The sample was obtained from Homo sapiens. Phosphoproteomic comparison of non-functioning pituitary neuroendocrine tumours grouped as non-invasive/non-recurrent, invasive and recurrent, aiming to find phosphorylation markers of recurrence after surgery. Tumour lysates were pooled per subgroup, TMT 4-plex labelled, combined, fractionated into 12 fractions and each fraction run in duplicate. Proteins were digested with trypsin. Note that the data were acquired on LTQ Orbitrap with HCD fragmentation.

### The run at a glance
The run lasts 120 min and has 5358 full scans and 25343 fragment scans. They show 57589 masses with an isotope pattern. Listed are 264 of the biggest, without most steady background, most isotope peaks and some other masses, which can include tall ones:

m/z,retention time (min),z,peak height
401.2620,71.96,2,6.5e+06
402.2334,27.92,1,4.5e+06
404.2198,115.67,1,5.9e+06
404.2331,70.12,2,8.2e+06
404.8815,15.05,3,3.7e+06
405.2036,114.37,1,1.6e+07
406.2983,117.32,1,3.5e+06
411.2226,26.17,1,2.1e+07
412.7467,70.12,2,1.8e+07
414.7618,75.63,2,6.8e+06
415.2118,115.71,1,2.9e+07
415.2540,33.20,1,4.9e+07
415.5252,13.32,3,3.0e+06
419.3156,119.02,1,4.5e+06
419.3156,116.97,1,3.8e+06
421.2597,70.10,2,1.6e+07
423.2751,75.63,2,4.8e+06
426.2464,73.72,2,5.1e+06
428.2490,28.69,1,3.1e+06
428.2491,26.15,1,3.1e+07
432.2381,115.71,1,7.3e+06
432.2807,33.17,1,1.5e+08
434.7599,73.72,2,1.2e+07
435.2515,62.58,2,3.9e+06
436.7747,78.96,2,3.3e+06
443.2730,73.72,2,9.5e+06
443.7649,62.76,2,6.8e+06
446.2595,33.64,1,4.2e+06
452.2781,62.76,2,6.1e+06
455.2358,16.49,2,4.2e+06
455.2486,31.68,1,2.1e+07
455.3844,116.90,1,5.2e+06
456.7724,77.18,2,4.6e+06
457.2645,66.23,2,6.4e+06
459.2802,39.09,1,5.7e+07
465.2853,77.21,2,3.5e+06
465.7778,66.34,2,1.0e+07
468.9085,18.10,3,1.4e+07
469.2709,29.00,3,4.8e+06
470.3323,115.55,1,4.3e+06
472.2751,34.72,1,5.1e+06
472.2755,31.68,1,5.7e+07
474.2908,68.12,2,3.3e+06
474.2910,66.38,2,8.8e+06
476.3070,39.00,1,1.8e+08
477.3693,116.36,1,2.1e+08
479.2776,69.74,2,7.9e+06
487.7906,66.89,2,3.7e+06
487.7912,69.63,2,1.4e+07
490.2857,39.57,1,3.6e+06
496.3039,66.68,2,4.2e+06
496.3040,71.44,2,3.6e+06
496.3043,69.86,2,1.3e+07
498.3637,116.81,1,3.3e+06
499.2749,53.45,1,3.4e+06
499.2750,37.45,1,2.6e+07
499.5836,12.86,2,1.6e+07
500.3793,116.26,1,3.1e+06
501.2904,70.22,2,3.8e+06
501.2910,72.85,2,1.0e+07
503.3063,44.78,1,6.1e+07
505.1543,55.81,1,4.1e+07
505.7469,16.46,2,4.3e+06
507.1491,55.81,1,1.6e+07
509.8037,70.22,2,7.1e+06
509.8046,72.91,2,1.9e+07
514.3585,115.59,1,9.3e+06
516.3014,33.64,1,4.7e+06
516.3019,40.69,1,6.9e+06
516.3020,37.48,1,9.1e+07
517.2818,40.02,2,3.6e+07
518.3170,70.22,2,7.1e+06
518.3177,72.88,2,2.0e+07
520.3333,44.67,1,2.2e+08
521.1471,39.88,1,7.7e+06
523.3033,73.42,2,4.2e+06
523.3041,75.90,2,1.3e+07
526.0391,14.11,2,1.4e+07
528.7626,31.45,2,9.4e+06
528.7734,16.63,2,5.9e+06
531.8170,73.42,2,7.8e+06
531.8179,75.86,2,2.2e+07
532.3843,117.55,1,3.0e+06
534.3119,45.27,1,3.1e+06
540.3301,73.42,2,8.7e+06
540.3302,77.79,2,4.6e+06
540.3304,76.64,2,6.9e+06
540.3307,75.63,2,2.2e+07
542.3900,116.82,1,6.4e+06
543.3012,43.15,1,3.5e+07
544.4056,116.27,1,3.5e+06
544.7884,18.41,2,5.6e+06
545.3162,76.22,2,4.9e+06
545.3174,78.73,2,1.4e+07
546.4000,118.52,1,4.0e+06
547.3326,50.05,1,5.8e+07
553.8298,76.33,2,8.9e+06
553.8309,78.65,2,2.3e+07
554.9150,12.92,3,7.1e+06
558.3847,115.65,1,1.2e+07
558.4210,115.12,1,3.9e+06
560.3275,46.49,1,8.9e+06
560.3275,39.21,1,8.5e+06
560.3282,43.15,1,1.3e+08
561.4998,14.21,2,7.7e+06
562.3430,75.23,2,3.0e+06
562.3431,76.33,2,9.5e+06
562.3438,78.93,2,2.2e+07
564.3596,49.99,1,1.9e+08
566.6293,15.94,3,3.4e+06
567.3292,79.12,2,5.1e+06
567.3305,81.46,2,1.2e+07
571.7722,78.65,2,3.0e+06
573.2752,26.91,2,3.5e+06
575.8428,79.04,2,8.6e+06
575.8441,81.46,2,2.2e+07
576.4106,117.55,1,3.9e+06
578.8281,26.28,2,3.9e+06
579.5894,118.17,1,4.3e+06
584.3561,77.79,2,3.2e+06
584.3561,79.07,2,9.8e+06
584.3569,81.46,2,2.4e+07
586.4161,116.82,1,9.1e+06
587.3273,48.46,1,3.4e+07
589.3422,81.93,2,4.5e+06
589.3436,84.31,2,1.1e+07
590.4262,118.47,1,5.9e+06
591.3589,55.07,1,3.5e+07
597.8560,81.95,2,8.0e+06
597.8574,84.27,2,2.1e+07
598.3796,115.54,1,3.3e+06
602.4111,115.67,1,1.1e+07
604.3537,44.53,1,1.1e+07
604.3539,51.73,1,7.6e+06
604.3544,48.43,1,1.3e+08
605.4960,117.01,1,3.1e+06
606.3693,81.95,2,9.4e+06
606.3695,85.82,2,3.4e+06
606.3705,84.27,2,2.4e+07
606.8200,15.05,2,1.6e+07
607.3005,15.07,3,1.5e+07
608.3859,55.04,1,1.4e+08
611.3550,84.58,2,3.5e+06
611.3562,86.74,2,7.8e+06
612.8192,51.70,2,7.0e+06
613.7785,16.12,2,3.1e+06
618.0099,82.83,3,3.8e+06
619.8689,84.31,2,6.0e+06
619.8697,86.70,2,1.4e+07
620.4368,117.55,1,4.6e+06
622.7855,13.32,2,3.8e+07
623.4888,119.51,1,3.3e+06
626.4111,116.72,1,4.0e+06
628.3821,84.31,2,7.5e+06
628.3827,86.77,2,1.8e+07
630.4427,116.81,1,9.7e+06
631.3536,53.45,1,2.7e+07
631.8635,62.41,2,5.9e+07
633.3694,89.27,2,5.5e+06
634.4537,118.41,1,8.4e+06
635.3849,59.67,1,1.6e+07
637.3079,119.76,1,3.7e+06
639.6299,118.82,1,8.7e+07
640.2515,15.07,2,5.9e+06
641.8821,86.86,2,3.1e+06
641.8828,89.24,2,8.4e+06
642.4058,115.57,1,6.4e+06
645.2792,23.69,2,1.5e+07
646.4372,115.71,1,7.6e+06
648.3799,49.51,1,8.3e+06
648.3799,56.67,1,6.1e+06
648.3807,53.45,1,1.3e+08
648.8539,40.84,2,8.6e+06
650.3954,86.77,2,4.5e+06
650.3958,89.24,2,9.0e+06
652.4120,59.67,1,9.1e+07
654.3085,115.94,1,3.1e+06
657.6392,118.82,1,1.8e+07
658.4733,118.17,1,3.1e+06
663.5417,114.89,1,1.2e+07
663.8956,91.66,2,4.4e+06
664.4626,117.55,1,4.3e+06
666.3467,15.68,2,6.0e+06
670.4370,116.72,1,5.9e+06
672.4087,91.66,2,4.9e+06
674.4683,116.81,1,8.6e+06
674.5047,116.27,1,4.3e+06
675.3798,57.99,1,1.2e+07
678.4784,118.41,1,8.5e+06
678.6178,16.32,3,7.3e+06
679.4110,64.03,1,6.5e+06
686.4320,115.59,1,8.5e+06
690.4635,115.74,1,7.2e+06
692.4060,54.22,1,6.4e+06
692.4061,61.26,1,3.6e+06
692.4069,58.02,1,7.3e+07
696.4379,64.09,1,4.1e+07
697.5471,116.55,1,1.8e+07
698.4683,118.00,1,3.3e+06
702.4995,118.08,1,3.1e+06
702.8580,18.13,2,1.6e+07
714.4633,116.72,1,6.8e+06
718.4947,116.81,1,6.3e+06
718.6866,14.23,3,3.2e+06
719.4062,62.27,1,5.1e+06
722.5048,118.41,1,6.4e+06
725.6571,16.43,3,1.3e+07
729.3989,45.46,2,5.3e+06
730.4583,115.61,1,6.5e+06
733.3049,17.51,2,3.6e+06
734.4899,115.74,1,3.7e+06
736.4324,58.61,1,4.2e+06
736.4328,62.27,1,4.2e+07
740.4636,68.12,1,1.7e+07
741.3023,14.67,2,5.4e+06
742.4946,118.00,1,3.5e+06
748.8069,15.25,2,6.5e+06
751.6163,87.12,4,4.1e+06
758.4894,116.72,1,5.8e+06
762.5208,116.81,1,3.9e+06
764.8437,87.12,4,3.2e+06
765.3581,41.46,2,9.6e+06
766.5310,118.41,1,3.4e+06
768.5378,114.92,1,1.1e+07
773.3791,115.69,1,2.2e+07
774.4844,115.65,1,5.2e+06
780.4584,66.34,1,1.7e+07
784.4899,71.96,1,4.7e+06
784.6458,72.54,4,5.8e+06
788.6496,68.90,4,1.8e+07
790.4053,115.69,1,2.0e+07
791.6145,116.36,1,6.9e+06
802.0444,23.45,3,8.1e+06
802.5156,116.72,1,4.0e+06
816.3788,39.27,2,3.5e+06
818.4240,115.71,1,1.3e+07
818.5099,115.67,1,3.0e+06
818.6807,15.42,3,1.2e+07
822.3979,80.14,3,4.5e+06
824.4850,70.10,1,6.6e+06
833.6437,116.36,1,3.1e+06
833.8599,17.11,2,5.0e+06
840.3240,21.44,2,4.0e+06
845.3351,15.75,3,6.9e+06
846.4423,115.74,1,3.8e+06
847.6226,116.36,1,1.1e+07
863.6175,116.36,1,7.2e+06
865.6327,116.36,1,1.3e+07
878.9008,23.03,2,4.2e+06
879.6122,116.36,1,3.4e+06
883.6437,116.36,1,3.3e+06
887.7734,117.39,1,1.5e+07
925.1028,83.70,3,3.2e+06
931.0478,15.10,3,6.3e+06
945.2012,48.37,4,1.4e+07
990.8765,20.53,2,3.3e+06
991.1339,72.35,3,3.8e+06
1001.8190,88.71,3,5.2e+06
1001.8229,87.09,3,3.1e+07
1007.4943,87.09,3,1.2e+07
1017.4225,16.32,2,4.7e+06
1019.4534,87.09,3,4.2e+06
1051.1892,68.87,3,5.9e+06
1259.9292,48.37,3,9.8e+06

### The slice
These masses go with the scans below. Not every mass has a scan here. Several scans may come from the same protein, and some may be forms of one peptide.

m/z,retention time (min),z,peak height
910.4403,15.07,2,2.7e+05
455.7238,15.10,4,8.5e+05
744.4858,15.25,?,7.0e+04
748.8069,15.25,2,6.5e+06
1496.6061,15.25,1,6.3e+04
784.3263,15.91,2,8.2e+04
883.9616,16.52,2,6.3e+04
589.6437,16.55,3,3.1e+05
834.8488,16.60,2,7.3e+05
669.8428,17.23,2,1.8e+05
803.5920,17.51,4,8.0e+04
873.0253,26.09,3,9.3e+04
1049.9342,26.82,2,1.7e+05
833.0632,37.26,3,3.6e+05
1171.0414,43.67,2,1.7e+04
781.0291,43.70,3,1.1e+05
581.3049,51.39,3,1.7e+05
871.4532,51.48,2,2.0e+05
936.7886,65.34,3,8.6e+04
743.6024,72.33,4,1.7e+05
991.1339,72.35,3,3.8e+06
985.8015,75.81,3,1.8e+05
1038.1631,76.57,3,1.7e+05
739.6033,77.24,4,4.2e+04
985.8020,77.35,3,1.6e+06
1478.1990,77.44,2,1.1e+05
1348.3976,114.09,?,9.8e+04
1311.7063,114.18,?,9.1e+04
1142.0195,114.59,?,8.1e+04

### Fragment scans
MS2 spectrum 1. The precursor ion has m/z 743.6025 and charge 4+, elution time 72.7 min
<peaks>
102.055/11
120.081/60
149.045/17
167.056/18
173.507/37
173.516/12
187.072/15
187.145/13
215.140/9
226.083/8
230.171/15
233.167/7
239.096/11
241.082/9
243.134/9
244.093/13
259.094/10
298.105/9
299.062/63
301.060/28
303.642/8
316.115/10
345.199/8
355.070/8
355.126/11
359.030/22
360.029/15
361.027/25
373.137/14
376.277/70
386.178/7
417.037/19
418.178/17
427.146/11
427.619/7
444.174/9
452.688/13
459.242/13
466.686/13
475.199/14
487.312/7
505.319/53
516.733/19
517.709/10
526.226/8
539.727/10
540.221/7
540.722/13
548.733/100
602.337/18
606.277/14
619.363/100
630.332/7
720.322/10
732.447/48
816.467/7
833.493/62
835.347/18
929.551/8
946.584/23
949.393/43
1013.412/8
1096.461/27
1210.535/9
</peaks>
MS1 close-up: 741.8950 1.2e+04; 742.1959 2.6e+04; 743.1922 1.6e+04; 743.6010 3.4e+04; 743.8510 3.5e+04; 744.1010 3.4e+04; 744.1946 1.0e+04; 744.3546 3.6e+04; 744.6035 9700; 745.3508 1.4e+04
Proposed peptide: (tmt)-DNM(ox)NDNFLEGEEENELTLNEK(tmt), secure
Assignments: 619.363: y3 | 376.277: y1 | 833.493: y5 | 120.081: imm. F | 505.319: y2 | 732.447: y4 | 949.393: b6 | 1096.461: b7 | 946.584: y6 | 602.337: y3-17 | 835.347: b5 | 230.171: intact tag | 187.072: internal EG | 606.277: b3 | 373.137: internal EEN | 244.093: internal EN | 459.242: b2 | 187.145: internal LT-28 | 355.126: internal EEN-18 | 102.055: imm. E | 720.322: b4 | 316.115: internal EGE | 259.094: internal EE | 215.140: internal LT | 243.134: internal LE | 298.105: internal EGE-18 | 241.082: internal EE-18 | 929.551: y6-17 | 226.083: internal EN-18 | 345.199: b1 | 487.312: y2-18 | 816.467: y5-17

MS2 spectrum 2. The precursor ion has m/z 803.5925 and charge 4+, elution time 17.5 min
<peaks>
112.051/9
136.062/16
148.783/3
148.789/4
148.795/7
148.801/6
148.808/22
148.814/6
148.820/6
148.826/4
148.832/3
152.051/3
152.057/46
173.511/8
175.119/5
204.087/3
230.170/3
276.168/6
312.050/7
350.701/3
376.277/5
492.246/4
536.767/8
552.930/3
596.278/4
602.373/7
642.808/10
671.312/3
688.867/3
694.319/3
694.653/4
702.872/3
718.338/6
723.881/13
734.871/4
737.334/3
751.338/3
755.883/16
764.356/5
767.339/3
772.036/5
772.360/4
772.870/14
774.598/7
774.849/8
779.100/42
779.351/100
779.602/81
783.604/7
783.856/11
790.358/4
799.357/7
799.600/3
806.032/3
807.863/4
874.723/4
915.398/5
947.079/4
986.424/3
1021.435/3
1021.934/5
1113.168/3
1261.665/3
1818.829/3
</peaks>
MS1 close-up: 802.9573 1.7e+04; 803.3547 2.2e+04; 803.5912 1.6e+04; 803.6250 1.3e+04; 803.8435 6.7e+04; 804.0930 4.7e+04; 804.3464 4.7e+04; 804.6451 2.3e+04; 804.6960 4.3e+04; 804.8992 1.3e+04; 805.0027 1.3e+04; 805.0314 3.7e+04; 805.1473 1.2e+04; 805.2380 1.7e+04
Proposed peptide: (tmt)-GGRAEGEGEPDSEREPES(ph)EGEPESETR, uncertain; alternatively (tmt)-GGRAEGEGEPDS(ph)EREPESEGEPESETR, outside chance
Too few site-determining ions to place the modification firmly.
Assignments, assuming the first: 779.351: p-98^4 M+1 | 779.602: p-98^4 M+2 | 779.100: p-98^4 | 642.808: b11^2 | 536.767: b9^2 | 718.338: y6 | 276.168: y2 | 915.398: y16-98^2 | 175.119: y1 | 1021.934: y18-98^2 M+1 | 492.246: y4 | 671.312: b17^3 | 1021.435: y18-98^2 | 350.701: b5^2 | 230.170: intact tag | 552.930: b14^3

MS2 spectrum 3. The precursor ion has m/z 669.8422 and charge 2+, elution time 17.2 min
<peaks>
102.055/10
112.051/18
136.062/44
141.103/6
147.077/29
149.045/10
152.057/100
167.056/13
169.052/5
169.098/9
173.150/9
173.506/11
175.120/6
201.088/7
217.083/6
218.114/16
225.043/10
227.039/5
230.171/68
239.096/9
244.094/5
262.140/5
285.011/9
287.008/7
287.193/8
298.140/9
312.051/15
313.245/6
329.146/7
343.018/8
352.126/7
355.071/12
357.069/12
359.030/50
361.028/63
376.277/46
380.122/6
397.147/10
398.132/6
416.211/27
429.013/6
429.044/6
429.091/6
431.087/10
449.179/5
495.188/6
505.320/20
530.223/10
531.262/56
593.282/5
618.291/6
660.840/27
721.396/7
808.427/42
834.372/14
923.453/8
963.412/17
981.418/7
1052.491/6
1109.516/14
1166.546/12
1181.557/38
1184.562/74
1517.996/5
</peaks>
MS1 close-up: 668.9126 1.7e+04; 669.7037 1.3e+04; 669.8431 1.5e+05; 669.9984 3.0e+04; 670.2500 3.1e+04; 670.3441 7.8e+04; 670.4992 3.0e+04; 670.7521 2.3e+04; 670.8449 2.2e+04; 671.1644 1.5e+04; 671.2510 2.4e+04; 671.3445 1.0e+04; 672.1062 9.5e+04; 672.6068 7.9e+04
Proposed peptide: (tmt)-GEDSSEEK(tmt), secure
Assignments: 230.171: intact tag | 531.262: b3 | 376.277: y1 | 808.427: y5 | 660.840: p-18^2 | 505.320: y2 | 963.412: b7 | 834.372: b6 | 102.055: imm. E | 287.193: b1 | 923.453: y6 | 721.396: y4 | 618.291: b4 | 1052.491: y7

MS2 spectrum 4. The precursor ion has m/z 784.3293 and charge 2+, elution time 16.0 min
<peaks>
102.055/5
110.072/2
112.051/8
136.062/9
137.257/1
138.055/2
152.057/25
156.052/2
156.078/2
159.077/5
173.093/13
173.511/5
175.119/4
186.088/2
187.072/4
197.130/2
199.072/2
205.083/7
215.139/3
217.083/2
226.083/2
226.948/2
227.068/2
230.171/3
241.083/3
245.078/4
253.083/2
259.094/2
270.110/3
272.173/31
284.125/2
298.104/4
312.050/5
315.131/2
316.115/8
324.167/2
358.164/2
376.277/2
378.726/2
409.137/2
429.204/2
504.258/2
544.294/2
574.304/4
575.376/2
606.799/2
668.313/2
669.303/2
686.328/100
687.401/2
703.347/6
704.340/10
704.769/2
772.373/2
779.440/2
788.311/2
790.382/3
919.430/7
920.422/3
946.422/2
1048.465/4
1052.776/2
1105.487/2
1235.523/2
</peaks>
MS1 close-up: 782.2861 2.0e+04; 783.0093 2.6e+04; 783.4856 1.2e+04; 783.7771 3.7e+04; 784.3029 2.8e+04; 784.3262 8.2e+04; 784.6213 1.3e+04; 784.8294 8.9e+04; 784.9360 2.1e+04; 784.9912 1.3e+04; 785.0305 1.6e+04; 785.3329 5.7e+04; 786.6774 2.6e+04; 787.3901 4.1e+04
Proposed peptide: (tmt)-SQEESEEGEEDA, probable
Assignments: 686.328: b4-17 | 316.115: y3-18 | 205.083: y2 | 919.430: b6 | 703.347: b4 | 102.055: imm. E | 187.072: y2-18 | 574.304: b3 | 245.078: internal ED | 1048.465: b7 | 241.083: internal EE-18 | 230.171: intact tag | 790.382: b5 | 217.083: internal ES | 259.094: internal EE | 772.373: b5-18 | 199.072: internal ES-18 | 1105.487: b8 | 227.068: internal ED-18

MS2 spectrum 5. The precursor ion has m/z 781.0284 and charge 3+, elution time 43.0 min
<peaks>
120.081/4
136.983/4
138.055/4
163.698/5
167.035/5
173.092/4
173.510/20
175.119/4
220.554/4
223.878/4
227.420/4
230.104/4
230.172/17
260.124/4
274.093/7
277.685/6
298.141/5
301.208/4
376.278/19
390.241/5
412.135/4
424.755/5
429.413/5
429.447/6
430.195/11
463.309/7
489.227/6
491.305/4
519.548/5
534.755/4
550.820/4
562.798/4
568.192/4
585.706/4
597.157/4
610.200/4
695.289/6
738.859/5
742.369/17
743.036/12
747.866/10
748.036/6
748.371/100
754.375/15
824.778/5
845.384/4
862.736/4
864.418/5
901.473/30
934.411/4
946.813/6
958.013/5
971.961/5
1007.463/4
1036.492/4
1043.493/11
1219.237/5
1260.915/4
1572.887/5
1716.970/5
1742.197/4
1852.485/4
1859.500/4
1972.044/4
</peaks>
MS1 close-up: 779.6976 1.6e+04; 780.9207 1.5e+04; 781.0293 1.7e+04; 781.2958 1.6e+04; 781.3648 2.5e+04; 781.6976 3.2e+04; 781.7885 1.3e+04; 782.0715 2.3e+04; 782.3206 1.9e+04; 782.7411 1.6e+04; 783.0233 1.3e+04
Proposed peptide: (tmt)-APRPQS(ph)EESWDEEDK(tmt), uncertain; alternatively (tmt)-APRPQSEES(ph)WDEEDK(tmt), uncertain
Too few site-determining ions to place the modification firmly.
Assignments, assuming the first: 748.371: p-98^3 | 376.278: y1 | 230.172: intact tag | 747.866: b11-98^2 | 277.685: b3^2 | 424.755: b6-98^2 | 390.241: b5^2 | 971.961: y14-98^2 | 864.418: y5 | 845.384: y12-98^2 | 301.208: b1 | 491.305: y2

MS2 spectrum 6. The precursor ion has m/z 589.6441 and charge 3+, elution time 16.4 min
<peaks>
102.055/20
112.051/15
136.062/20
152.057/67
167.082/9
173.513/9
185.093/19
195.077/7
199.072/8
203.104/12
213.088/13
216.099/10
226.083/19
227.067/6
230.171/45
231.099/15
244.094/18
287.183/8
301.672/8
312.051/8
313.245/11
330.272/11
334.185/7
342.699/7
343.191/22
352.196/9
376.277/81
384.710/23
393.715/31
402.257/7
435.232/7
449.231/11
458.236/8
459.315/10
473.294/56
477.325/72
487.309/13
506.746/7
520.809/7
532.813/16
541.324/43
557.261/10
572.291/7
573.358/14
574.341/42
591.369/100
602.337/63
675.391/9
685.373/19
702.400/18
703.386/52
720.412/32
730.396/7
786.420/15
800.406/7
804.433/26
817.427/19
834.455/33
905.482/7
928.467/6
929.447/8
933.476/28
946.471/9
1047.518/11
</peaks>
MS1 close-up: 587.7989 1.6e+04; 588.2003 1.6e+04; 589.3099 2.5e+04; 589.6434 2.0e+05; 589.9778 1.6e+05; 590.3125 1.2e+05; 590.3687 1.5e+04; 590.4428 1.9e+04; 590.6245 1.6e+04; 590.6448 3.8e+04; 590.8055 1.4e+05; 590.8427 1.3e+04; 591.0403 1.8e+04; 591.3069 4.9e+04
Proposed peptide: DK(tmt)ETTENENTK(tmt), secure
Assignments: 591.369: y3 | 376.277: y1 | 477.325: y2 | 602.337: b3 | 473.294: b2 | 703.386: b4 | 230.171: intact tag | 574.341: a3 | 834.455: y5 | 720.412: y4 | 393.715: b5-18^2 | 933.476: b6 | 804.433: b5 | 343.191: b4-18^2 | 102.055: imm. E | 226.083: internal EN-18 | 185.093: internal TT-18 | 817.427: y5-17 | 685.373: b4-18 | 244.094: internal EN | 702.400: y4-18 | 231.099: internal ET | 786.420: b5-18 | 573.358: y3-18 | 487.309: internal K(tmt)E | 213.088: internal ET-18 | 203.104: internal TT | 1047.518: b7 | 459.315: y2-18 | 216.099: internal NT | 675.391: a4 | 352.196: b4^2 | 946.471: y6-17 | 287.183: y3-18^2 | 301.672: b3^2 | 458.236: b6-18^2 | 905.482: a6

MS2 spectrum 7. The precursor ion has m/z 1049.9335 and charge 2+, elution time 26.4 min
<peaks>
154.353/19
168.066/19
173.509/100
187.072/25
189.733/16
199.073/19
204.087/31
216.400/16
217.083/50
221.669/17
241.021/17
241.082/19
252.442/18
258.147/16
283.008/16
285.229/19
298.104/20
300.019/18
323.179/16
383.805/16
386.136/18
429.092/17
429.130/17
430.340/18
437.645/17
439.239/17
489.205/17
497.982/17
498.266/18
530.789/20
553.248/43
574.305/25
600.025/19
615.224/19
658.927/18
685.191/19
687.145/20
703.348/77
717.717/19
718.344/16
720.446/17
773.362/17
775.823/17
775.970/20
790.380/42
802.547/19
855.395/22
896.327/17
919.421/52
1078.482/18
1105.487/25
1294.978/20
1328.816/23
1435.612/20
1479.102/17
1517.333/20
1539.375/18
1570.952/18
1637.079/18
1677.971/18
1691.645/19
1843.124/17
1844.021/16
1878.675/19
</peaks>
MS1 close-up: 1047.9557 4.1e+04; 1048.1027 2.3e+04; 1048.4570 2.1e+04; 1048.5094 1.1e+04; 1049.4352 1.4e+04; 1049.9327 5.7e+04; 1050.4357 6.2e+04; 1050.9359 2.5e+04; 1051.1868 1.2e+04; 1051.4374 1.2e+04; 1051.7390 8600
Against scan 4, the neutral mass is about 531.21 Da heavier. The peaks in common include scan 4's b3, b4, b5, b6 and b8.
Proposed peptide: (tmt)-SQEESEEGEEDATSEVD, uncertain
Assignments: 703.348: b4 | 919.421: b6 | 790.380: b5 | 574.305: b3 | 1105.487: b8

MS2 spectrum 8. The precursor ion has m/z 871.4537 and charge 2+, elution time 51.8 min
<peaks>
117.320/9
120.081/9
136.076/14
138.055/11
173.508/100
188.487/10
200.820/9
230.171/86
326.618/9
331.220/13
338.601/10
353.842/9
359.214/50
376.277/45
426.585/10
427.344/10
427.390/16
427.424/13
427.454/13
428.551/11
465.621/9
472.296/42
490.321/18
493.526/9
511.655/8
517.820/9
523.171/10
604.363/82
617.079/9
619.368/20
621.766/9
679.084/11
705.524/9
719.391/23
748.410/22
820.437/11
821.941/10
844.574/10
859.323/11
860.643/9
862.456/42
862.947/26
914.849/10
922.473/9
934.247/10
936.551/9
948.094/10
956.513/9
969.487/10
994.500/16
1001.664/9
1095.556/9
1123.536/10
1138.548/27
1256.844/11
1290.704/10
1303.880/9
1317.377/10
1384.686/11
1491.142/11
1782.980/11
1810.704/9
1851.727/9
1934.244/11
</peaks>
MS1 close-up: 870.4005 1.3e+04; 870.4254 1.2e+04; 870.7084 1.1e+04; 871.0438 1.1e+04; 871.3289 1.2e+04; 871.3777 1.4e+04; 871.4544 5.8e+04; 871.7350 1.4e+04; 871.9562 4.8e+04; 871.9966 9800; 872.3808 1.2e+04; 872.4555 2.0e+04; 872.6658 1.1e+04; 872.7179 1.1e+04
Proposed peptide: (tmt)-ELFESSTN(deam)NNK(tmt), secure
Assignments: 230.171: intact tag | 604.363: y3 | 359.214: b1 | 376.277: y1 | 862.456: p-18^2 | 472.296: b2 | 1138.548: b8 | 862.947: p-17^2 | 719.391: y4 | 748.410: b4 | 619.368: b3 | 490.321: y2 | 994.500: y7 | 331.220: a1 | 820.437: y5 | 1123.536: y8 | 120.081: imm. F | 922.473: b6

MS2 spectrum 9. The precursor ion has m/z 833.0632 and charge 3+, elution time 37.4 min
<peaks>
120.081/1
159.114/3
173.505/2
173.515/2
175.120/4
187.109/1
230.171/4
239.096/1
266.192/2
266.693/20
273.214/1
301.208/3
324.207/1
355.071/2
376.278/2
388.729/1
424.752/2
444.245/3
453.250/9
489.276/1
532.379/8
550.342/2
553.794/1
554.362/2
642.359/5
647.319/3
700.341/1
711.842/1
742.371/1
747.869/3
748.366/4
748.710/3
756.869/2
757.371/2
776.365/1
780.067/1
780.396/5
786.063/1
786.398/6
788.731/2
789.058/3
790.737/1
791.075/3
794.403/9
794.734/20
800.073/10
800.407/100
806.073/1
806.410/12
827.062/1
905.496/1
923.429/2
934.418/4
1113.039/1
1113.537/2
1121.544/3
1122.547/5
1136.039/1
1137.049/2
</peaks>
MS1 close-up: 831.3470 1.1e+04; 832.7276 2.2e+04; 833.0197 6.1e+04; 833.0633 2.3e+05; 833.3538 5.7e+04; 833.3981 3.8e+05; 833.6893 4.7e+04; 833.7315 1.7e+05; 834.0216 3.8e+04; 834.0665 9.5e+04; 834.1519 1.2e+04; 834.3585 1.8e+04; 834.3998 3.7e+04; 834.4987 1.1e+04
Proposed peptide: (tmt)-APRPQS(ph)EESWDEEDK(tmt)R, secure
Assignments: 800.407: p-98^3 | 266.693: y2^2 | 453.250: y5^2 | 532.379: y2 | 230.171: intact tag | 748.366: b11-98^2 M+1 | 934.418: b14-98^2 | 175.120: y1 | 747.869: b11-98^2 | 301.208: b1 | 444.245: y5-18^2 | 647.319: y8^2 | 424.752: b6-98^2 | 554.362: b3 | 923.429: y13-98^2 | 489.276: b7-98^2 | 776.365: y10^2 | 711.842: y9^2 | 273.214: a1 | 905.496: y5 | 324.207: y3^2 | 388.729: y4^2 | 553.794: b8-98^2 | 827.062: p-18^3

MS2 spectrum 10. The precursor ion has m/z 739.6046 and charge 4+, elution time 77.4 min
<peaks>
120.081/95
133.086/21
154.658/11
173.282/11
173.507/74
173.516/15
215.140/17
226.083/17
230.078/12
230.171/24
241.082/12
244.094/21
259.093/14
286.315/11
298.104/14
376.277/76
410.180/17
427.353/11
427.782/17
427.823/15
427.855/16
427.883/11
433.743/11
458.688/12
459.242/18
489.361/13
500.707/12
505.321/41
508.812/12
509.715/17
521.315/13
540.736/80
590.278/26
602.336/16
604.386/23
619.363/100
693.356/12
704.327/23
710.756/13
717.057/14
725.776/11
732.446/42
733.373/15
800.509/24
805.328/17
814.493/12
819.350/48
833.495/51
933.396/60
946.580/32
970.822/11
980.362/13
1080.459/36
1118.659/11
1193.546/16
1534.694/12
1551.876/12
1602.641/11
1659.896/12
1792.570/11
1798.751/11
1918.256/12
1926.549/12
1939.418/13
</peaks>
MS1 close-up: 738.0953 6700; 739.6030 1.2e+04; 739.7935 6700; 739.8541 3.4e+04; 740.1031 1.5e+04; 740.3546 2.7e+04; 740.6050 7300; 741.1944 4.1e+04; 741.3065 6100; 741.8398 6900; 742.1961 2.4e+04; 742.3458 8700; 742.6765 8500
Against scan 1, this peptide measures about 15.99 Da lighter. The peaks in common include scan 1's b2, y1, y2, y3, y4, y5 and y6. Shifted by that mass: scan 1's b3 to 590.278, b4 to 704.327, b5 to 819.350, b6 to 933.396, b7 to 1080.459.
Proposed peptide: (tmt)-DNMNDNFLEGEEENELTLNEK(tmt), secure
Assignments: 619.363: y3 | 120.081: imm. F | 376.277: y1 | 933.396: b6 | 833.495: y5 | 819.350: b5 | 732.446: y4 | 505.321: y2 | 1080.459: b7 | 946.580: y6 | 590.278: b3 | 230.171: intact tag | 704.327: b4 | 244.094: internal EN | 459.242: b2 | 215.140: internal LT | 226.083: internal EN-18 | 602.336: y3-17 | 1193.546: b8 | 259.093: internal EE | 230.078: internal ND | 241.082: internal EE-18

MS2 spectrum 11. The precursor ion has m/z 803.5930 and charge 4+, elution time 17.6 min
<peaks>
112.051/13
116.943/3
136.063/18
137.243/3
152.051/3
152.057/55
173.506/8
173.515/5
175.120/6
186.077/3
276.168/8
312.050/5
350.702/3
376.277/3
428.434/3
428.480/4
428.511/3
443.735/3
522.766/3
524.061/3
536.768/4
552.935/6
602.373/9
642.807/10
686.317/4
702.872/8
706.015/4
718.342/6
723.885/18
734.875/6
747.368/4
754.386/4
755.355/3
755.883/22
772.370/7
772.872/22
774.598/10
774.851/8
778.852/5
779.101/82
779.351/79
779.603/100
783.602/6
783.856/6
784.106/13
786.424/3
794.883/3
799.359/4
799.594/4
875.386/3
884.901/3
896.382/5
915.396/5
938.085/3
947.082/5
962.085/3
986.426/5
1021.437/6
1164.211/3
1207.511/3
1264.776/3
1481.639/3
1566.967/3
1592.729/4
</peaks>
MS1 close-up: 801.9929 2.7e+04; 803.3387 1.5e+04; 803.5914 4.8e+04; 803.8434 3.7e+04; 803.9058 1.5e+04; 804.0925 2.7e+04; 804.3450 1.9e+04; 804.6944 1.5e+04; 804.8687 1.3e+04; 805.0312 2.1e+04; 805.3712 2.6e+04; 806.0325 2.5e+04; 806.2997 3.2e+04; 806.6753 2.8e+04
Proposed peptide: (tmt)-GGRAEGEGEPDSEREPES(ph)EGEPESETR, favoured; alternatively (tmt)-GGRAEGEGEPDS(ph)EREPESEGEPESETR, outside chance
Too few site-determining ions to place the modification firmly.
Assignments, assuming the first: 779.603: p-98^4 M+2 | 779.101: p-98^4 | 779.351: p-98^4 M+1 | 642.807: b11^2 | 276.168: y2 | 718.342: y6 | 175.120: y1 | 1021.437: y18-98^2 | 552.935: b14^3 | 915.396: y16-98^2 | 686.317: b12^2 | 536.768: b9^2 | 350.702: b5^2 | 1207.511: y22-98^2 | 443.735: b7^2 | 884.901: b15-17^2

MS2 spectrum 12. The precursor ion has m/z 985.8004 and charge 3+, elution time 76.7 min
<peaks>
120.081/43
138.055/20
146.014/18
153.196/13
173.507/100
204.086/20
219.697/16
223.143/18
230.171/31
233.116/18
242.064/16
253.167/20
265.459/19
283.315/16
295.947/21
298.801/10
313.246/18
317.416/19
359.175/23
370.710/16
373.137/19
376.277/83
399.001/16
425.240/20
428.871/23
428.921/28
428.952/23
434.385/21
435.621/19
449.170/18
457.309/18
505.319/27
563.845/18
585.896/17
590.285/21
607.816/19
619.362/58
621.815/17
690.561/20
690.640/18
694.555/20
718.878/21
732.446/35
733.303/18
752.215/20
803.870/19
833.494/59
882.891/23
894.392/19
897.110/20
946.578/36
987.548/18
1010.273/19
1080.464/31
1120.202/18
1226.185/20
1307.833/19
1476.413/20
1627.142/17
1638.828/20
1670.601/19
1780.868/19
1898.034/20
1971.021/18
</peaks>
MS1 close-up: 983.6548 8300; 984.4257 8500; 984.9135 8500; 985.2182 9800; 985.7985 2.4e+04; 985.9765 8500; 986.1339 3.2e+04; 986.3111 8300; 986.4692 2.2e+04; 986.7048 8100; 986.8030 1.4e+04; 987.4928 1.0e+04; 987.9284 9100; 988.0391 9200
The same neutral mass as scan 10, in a different charge state. The peaks in common include that scan's b3, b7, y1, y2, y3, y4, y5 and y6.
Proposed peptide: (tmt)-DNMNDNFLEGEEENELTLNEK(tmt), probable
Assignments: 376.277: y1 | 833.494: y5 | 619.362: y3 | 120.081: imm. F | 946.578: y6 | 732.446: y4 | 230.171: intact tag | 1080.464: b7 | 505.319: y2 | 590.285: b3 | 373.137: internal EEN

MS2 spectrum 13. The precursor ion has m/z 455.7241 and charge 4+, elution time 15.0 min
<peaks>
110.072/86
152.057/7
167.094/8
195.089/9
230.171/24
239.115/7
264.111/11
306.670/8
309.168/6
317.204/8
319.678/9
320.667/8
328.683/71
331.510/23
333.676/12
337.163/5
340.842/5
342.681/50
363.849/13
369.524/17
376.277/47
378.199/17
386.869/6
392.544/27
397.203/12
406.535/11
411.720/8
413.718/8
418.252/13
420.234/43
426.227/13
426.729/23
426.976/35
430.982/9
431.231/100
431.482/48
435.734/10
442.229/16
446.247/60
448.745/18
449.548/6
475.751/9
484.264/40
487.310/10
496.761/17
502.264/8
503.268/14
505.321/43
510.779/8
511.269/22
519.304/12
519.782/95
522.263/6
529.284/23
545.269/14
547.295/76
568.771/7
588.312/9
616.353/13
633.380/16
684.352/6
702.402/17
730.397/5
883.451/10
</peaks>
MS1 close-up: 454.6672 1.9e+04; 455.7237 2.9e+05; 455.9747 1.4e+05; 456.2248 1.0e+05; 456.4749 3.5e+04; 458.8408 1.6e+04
Proposed peptide: (tmt)-SETHAAGHS(ph)QEK(tmt), secure
Assignments: 431.231: p-98^4 | 519.782: y8-98^2 | 110.072: imm. H | 547.295: b3 | 446.247: b2 | 342.681: b4^2 | 431.482: p-98^4 M+1 | 376.277: y1 | 420.234: y5-98^2 | 505.321: y2 | 484.264: y7-98^2 | 230.171: intact tag | 529.284: b3-18 | 448.745: y6-98^2 | 702.402: y4-98 | 378.199: b5^2 | 442.229: b7^2 | 633.380: y3 | 545.269: b9-98^2 | 616.353: y3-17 | 418.252: a2 | 519.304: a3 | 333.676: b4-18^2 | 883.451: b7 | 487.310: y2-18 | 195.089: internal GH | 588.312: y9-98^2 | 317.204: b1 | 413.718: b6^2 | 167.094: internal GH-28 | 239.115: internal TH | 568.771: y8^2 | 684.352: b4 | 340.842: b8^3 | 337.163: internal HAAG

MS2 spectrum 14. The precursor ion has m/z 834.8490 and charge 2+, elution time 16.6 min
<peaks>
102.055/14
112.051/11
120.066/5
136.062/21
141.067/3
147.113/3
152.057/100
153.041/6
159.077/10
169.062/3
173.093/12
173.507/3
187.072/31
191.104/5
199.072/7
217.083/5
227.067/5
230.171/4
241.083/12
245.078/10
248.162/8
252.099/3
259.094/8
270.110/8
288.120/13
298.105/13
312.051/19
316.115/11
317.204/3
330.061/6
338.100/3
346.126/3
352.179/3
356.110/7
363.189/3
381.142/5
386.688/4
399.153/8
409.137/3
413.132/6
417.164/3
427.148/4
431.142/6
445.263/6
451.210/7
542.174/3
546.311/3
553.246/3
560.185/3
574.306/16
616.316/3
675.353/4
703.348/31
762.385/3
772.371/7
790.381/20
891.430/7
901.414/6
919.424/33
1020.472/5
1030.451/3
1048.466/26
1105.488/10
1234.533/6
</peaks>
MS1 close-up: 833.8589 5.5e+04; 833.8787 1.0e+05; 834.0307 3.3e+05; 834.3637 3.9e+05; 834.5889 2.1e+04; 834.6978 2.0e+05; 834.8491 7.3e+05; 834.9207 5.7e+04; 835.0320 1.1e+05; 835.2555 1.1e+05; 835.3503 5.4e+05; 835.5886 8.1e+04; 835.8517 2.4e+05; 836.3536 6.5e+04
Relative to scan 4, the neutral mass is about 101.04 Da heavier. Shared peaks include scan 4's b3, b4, b5, b6, b7 and b8.
Proposed peptide: (tmt)-SQEESEEGEEDAT, secure
Assignments: 919.424: b6 | 703.348: b4 | 1048.466: b7 | 790.381: b5 | 574.306: b3 | 102.055: y1-18 | 288.120: y3-18 | 298.105: internal EEG-18 | 173.093: y2-18 | 316.115: internal EEG | 1105.488: b8 | 772.371: b5-18 | 891.430: a6 | 445.263: b2 | 1234.533: b9 | 431.142: internal GEED | 901.414: b6-18 | 120.066: y1 | 191.104: y2 | 1020.472: a7 | 230.171: intact tag | 675.353: a4 | 346.126: internal EES | 546.311: a3 | 417.164: y4-18 | 317.204: b1 | 1030.451: b7-18 | 762.385: a5

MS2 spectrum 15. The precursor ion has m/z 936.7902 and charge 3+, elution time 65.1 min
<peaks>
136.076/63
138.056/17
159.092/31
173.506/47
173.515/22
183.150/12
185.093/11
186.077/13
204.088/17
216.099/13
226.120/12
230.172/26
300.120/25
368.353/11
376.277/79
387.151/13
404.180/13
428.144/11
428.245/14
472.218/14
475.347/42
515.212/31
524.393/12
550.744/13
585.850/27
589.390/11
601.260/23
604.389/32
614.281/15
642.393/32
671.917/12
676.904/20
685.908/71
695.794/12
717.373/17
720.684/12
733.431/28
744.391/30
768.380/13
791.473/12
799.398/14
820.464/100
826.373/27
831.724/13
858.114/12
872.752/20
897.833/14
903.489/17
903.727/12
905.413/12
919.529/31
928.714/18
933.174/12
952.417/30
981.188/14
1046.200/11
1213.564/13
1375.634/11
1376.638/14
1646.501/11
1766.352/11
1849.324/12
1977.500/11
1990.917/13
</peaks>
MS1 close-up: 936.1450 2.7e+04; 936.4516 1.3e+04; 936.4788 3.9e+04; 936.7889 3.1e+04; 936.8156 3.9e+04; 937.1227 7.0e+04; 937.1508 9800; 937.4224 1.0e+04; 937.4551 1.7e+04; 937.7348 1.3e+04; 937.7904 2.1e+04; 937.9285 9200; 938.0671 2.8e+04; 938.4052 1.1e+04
Proposed peptide: ERADEPQWSLYPSDSQVSEEVK(tmt), probable
Assignments: 820.464: y5 | 376.277: y1 | 136.076: imm. Y | 475.347: y2 | 604.389: y3 | 515.212: internal PSDSQ | 159.092: imm. W | 919.529: y6 | 733.431: y4 | 826.373: b7 | 230.172: intact tag | 300.120: internal PSD | 601.260: b5 | 717.373: y11^2 | 614.281: internal PSDSQV | 472.218: b4 | 1376.638: b11 M+1 | 387.151: internal PSDS | 1375.634: b11

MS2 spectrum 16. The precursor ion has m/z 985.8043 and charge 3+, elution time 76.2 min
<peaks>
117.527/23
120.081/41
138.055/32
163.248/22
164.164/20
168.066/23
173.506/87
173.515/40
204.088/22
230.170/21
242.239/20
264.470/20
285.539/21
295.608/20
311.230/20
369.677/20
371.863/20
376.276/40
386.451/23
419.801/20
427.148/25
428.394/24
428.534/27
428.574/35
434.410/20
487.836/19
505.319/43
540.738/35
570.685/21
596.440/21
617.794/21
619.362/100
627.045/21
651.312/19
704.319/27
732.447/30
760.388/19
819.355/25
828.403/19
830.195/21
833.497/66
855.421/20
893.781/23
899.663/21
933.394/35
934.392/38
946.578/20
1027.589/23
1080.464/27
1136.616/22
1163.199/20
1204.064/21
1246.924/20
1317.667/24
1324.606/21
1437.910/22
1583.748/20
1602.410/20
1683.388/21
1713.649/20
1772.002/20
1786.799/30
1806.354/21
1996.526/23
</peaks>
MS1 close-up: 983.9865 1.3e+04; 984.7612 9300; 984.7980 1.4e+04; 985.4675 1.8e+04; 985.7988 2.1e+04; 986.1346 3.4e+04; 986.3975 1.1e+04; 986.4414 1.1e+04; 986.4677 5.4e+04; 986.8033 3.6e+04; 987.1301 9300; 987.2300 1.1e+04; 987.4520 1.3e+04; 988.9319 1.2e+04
The same neutral mass as scan 10, at another charge. Shared peaks include scan 10's b6, b7, y1, y2, y3, y4, y5 and y6.
Proposed peptide: (tmt)-DNMNDNFLEGEEENELTLNEK(tmt), secure
Assignments: 619.362: y3 | 833.497: y5 | 505.319: y2 | 120.081: imm. F | 376.276: y1 | 934.392: b6 M+1 | 933.394: b6 | 732.447: y4 | 1080.464: b7 | 704.319: b4 | 819.355: b5 | 230.170: intact tag | 946.578: y6

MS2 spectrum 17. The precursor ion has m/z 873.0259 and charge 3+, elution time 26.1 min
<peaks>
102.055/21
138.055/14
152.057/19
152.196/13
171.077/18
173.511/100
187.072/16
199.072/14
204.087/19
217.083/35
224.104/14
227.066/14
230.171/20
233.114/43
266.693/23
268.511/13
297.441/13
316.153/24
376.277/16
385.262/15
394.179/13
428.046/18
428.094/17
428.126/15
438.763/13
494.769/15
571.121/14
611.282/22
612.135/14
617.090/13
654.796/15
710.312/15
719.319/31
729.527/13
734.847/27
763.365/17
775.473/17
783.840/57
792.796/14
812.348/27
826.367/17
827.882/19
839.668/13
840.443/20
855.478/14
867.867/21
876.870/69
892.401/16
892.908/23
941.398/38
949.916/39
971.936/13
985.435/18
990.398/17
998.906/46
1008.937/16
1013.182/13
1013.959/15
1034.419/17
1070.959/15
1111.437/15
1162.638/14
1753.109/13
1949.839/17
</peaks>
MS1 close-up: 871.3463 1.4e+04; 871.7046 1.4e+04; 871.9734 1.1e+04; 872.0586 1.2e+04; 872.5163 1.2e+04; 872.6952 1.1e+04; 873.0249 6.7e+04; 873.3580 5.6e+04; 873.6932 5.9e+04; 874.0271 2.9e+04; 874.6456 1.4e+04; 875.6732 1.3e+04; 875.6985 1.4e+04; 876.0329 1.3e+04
Proposed peptide: (tmt)-GQPRS(ph)QEESEEGEEDATSEVD, favoured; alternatively (tmt)-GQPRSQEES(ph)EEGEEDATSEVD, outside chance
Too few site-determining ions to place the modification firmly.
Assignments, assuming the first: 876.870: b13^2 | 783.840: b11^2 | 998.906: b15^2 | 233.114: y2 | 949.916: b15-98^2 | 941.398: b14^2 | 217.083: internal ES | 719.319: b10^2 | 734.847: b11-98^2 | 812.348: b12^2 | 316.153: internal SEV | 892.908: b14-98^2 M+1 | 611.282: b8^2 | 867.867: b13-18^2 | 102.055: imm. E | 230.171: intact tag | 827.882: b13-98^2 | 985.435: b16-98^2 | 990.398: b15-17^2 | 763.365: b12-98^2 | 1034.419: b16^2 | 892.401: b14-98^2 | 187.072: internal EG | 710.312: b10-18^2 | 654.796: b9^2 | 199.072: internal ES-18

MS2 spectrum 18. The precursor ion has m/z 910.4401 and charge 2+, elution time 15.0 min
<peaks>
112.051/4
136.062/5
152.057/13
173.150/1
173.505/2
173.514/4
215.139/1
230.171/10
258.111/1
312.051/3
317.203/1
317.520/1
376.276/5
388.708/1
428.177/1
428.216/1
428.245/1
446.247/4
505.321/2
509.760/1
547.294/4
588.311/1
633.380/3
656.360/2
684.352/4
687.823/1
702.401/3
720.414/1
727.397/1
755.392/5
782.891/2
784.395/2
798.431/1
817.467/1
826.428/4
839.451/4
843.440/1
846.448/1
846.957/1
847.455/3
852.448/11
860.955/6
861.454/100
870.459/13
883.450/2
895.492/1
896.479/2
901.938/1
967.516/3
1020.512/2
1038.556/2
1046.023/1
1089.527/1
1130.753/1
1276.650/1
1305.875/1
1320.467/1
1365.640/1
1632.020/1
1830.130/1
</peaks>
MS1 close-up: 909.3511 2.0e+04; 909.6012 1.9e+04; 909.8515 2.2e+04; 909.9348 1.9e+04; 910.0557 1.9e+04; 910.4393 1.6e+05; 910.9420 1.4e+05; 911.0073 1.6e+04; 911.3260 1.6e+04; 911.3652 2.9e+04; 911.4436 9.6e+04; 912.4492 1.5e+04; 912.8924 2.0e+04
Same neutral mass as scan 13, in a different charge state and at about the same time. Recurring here: scan 13's b1, b2, b3, b4, b7, y1, y2 and y3.
Proposed peptide: (tmt)-SETHAAGHS(ph)QEK(tmt), secure
Assignments: 861.454: p-98^2 | 230.171: intact tag | 755.392: b5 | 376.276: y1 | 839.451: y5-98 | 547.294: b3 | 684.352: b4 | 446.247: b2 | 826.428: b6 | 967.516: y7-98 | 702.401: y4-98 | 633.380: y3 | 505.321: y2 | 896.479: y6-98 | 1038.556: y8-98 | 883.450: b7 | 656.360: a4 | 1020.512: b8 | 317.203: b1 | 901.938: p-17^2 | 588.311: y9-98^2 | 727.397: a5 | 798.431: a6 | 1089.527: b9-98 | 258.111: internal QE | 1276.650: y10-98 | 687.823: y10^2

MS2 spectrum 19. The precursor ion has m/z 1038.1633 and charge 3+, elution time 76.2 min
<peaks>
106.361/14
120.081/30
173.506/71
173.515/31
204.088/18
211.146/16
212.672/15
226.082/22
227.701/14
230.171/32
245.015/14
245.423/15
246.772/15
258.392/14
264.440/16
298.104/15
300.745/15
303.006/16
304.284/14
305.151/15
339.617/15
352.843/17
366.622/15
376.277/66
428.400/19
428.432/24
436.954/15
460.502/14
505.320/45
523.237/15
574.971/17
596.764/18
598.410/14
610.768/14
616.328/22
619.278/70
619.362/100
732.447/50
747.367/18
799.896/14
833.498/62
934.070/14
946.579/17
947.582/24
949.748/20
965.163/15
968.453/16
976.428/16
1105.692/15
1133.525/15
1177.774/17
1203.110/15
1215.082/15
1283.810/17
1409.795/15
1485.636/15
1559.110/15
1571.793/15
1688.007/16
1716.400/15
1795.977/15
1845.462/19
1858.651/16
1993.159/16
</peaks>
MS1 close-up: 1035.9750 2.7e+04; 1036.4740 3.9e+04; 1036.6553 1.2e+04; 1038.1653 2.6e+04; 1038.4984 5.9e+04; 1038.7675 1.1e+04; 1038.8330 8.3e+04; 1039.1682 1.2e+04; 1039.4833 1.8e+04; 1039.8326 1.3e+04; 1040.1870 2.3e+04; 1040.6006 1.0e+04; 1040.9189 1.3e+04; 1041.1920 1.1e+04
Compared with scan 16, the neutral mass is about 157.08 Da heavier. Recurring here: that scan's y1, y2, y3, y4, y5 and y6.
Proposed peptide: (tmt)-RDN(deam)MNDNFLEGEEENELTLNEK(tmt), favoured; alternatively (tmt)-R(cit)DNMNDNFLEGEEENELTLNEK(tmt), outside chance
Too few site-determining ions to place the modification firmly.
Assignments, assuming the first: 619.362: y3 | 619.278: b8^2 | 376.277: y1 | 833.498: y5 | 732.447: y4 | 505.320: y2 | 230.171: intact tag | 120.081: imm. F | 616.328: b3 | 747.367: b4 | 946.579: y6 | 610.768: b8-17^2

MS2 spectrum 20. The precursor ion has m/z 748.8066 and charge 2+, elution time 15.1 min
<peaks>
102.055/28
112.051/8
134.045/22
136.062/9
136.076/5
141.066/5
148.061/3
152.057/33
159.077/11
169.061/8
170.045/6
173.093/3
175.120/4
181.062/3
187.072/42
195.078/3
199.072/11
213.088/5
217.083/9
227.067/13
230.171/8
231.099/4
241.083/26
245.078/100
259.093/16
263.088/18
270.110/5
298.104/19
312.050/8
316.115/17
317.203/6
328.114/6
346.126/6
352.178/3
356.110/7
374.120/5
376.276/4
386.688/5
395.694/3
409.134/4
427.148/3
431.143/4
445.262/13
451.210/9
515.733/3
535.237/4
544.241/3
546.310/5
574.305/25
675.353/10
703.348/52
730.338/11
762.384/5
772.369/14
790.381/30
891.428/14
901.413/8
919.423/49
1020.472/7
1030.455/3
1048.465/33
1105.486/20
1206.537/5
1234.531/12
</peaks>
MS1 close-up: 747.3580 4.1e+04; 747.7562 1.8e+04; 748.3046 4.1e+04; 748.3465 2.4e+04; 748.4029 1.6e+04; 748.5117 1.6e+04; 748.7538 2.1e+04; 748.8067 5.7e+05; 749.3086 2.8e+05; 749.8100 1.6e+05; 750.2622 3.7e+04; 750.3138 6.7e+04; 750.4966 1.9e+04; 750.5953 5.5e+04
Relative to scan 4, this peptide measures about 71.05 Da lighter. The peaks in common include scan 4's b3, b4, b5, b6, b7 and b8.
Proposed peptide: (tmt)-SQEESEEGEED, secure
Assignments: 245.078: y2-18 | 703.348: b4 | 919.423: b6 | 187.072: internal EG | 1048.465: b7 | 790.381: b5 | 102.055: imm. E | 241.083: internal EE-18 | 574.305: b3 | 134.045: y1 | 1105.486: b8 | 298.104: internal EEG-18 | 263.088: y2 | 316.115: internal EEG | 259.093: internal EE | 772.369: b5-18 | 891.428: a6 | 445.262: b2 | 1234.531: b9 | 159.077: internal EG-28 | 199.072: internal ES-18 | 675.353: a4 | 217.083: internal ES | 901.413: b6-18 | 169.061: internal EG-18 | 230.171: intact tag | 1020.472: a7 | 317.203: b1 | 346.126: internal EES | 328.114: internal EES-18 | 762.384: a5 | 374.120: y3-18 | 1206.537: a9 | 546.310: a3 | 431.143: y4-18 | 231.099: internal EE-28 | 1030.455: b7-18

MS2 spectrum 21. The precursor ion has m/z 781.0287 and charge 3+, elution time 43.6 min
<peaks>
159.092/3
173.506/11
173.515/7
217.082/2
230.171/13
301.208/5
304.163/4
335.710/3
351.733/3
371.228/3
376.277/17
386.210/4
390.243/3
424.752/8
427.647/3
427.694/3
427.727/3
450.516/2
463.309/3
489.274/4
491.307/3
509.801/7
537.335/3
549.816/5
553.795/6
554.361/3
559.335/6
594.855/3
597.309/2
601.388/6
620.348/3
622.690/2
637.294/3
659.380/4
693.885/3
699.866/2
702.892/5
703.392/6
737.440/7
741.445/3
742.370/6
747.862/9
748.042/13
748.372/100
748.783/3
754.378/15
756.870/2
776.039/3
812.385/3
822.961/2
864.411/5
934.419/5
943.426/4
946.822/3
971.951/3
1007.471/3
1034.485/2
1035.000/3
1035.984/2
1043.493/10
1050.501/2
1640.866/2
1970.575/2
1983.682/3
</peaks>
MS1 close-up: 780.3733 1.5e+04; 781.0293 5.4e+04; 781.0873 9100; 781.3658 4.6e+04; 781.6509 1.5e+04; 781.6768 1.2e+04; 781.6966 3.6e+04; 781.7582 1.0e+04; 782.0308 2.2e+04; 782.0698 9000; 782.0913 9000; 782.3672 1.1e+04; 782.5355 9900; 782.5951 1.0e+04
Relative to scan 9, this peptide measures about 156.10 Da lighter. Recurring here: that scan's b1 and b3. Shifted by that mass: that scan's y2 to 376.277 (y1 here).
Proposed peptide: (tmt)-APRPQS(ph)EESWDEEDK(tmt), secure
Assignments: 748.372: p-98^3 | 376.277: y1 | 230.171: intact tag | 747.862: b11-98^2 | 424.752: b6-98^2 | 553.795: b8-98^2 | 301.208: b1 | 934.419: b14-98^2 | 864.411: y5 | 489.274: b7-98^2 | 620.348: y3 | 971.951: y14-98^2 | 390.243: b5^2 | 812.385: b12-98^2 | 537.335: b3-17 | 637.294: b9-18^2 | 159.092: imm. W | 491.307: y2 | 554.361: b3 | 217.082: internal ES | 597.309: b9-98^2 | 1050.501: y6

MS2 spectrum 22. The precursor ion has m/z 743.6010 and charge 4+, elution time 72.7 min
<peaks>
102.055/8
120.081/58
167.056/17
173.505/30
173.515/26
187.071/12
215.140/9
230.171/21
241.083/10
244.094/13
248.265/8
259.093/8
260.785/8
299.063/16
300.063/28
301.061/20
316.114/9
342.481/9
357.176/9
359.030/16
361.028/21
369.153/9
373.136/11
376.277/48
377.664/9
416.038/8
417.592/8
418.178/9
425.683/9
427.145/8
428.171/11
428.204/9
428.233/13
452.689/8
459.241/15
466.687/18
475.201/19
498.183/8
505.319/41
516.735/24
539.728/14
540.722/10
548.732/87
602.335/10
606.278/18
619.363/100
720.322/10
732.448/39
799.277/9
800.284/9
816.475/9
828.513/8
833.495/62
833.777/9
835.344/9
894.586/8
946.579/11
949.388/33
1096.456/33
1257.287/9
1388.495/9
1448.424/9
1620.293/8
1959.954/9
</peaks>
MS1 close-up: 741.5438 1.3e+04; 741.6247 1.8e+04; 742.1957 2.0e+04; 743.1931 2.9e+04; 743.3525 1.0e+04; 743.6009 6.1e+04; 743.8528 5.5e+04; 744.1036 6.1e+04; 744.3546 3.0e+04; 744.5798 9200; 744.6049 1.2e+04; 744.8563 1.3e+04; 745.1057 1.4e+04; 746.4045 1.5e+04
Same precursor as scan 1 and at about the same time. Recurring here: scan 1's b6, b7, y1, y2, y3, y4, y5 and y6.
Proposed peptide: (tmt)-DNM(ox)NDNFLEGEEENELTLNEK(tmt), secure
Assignments: 619.363: y3 | 833.495: y5 | 120.081: imm. F | 376.277: y1 | 505.319: y2 | 732.448: y4 | 949.388: b6 | 1096.456: b7 | 230.171: intact tag | 606.278: b3 | 459.241: b2 | 244.094: internal EN | 187.071: internal EG | 373.136: internal EEN | 946.579: y6 | 602.335: y3-17 | 241.083: internal EE-18 | 720.322: b4 | 835.344: b5 | 357.176: internal NEL | 215.140: internal LT | 316.114: internal EGE | 816.475: y5-17 | 259.093: internal EE | 102.055: imm. E

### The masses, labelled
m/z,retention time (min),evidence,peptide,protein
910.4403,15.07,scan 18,(tmt)-SETHAAGHS(ph)QEK(tmt),CHGB
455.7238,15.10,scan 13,(tmt)-SETHAAGHS(ph)QEK(tmt),CHGB
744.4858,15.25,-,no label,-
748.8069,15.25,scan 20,(tmt)-SQEESEEGEED,CHGB
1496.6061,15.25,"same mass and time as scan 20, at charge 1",(tmt)-SQEESEEGEED,CHGB
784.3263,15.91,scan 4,(tmt)-SQEESEEGEEDA,CHGB
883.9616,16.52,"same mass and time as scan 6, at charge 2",DK(tmt)ETTENENTK(tmt),CHGB
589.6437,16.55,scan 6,DK(tmt)ETTENENTK(tmt),CHGB
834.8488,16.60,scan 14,(tmt)-SQEESEEGEEDAT,CHGB
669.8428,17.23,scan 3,(tmt)-GEDSSEEK(tmt),CHGB
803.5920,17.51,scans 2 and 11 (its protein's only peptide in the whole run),(tmt)-GGRAEGEGEPDSEREPES(ph)EGEPESETR (site uncertain),TCEAL2 (rests on one peptide)
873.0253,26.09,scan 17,(tmt)-GQPRS(ph)QEESEEGEEDATSEVD (site uncertain),CHGB
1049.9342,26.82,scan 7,(tmt)-SQEESEEGEEDATSEVD (uncertain),"CHGB, if the peptide is right"
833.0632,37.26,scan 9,(tmt)-APRPQS(ph)EESWDEEDK(tmt)R,CHGB
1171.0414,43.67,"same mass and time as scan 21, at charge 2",(tmt)-APRPQS(ph)EESWDEEDK(tmt),CHGB
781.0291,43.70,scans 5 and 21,(tmt)-APRPQS(ph)EESWDEEDK(tmt),CHGB
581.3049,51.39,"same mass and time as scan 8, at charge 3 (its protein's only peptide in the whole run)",(tmt)-ELFESSTN(deam)NNK(tmt),MYO6 (rests on one peptide)
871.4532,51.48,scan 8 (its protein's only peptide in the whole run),(tmt)-ELFESSTN(deam)NNK(tmt),MYO6 (rests on one peptide)
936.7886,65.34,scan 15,ERADEPQWSLYPSDSQVSEEVK(tmt),CHGB
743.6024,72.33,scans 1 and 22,(tmt)-DNM(ox)NDNFLEGEEENELTLNEK(tmt),CHGB
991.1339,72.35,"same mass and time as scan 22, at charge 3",(tmt)-DNM(ox)NDNFLEGEEENELTLNEK(tmt),CHGB
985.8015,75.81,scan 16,(tmt)-DNMNDNFLEGEEENELTLNEK(tmt),CHGB
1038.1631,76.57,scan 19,(tmt)-RDN(deam)MNDNFLEGEEENELTLNEK(tmt) (site uncertain),CHGB
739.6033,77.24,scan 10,(tmt)-DNMNDNFLEGEEENELTLNEK(tmt),CHGB
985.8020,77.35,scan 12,(tmt)-DNMNDNFLEGEEENELTLNEK(tmt),CHGB
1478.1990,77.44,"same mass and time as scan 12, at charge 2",(tmt)-DNMNDNFLEGEEENELTLNEK(tmt),CHGB
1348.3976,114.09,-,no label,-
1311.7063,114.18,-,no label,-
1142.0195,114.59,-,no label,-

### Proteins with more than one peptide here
- Scans 1, 3, 4, 5, 6, 9, 10, 12, 13, 14, 15, 16, 17, 18, 19, 20, 21 and 22: 12 peptides of Secretogranin-1 (CHGB, P05060). These scans cover residues 70-80, 132-153, 179-186, 217-228, 255-275, 372-387 and 539-560 of its 677 residues. Scan 7 may belong here too.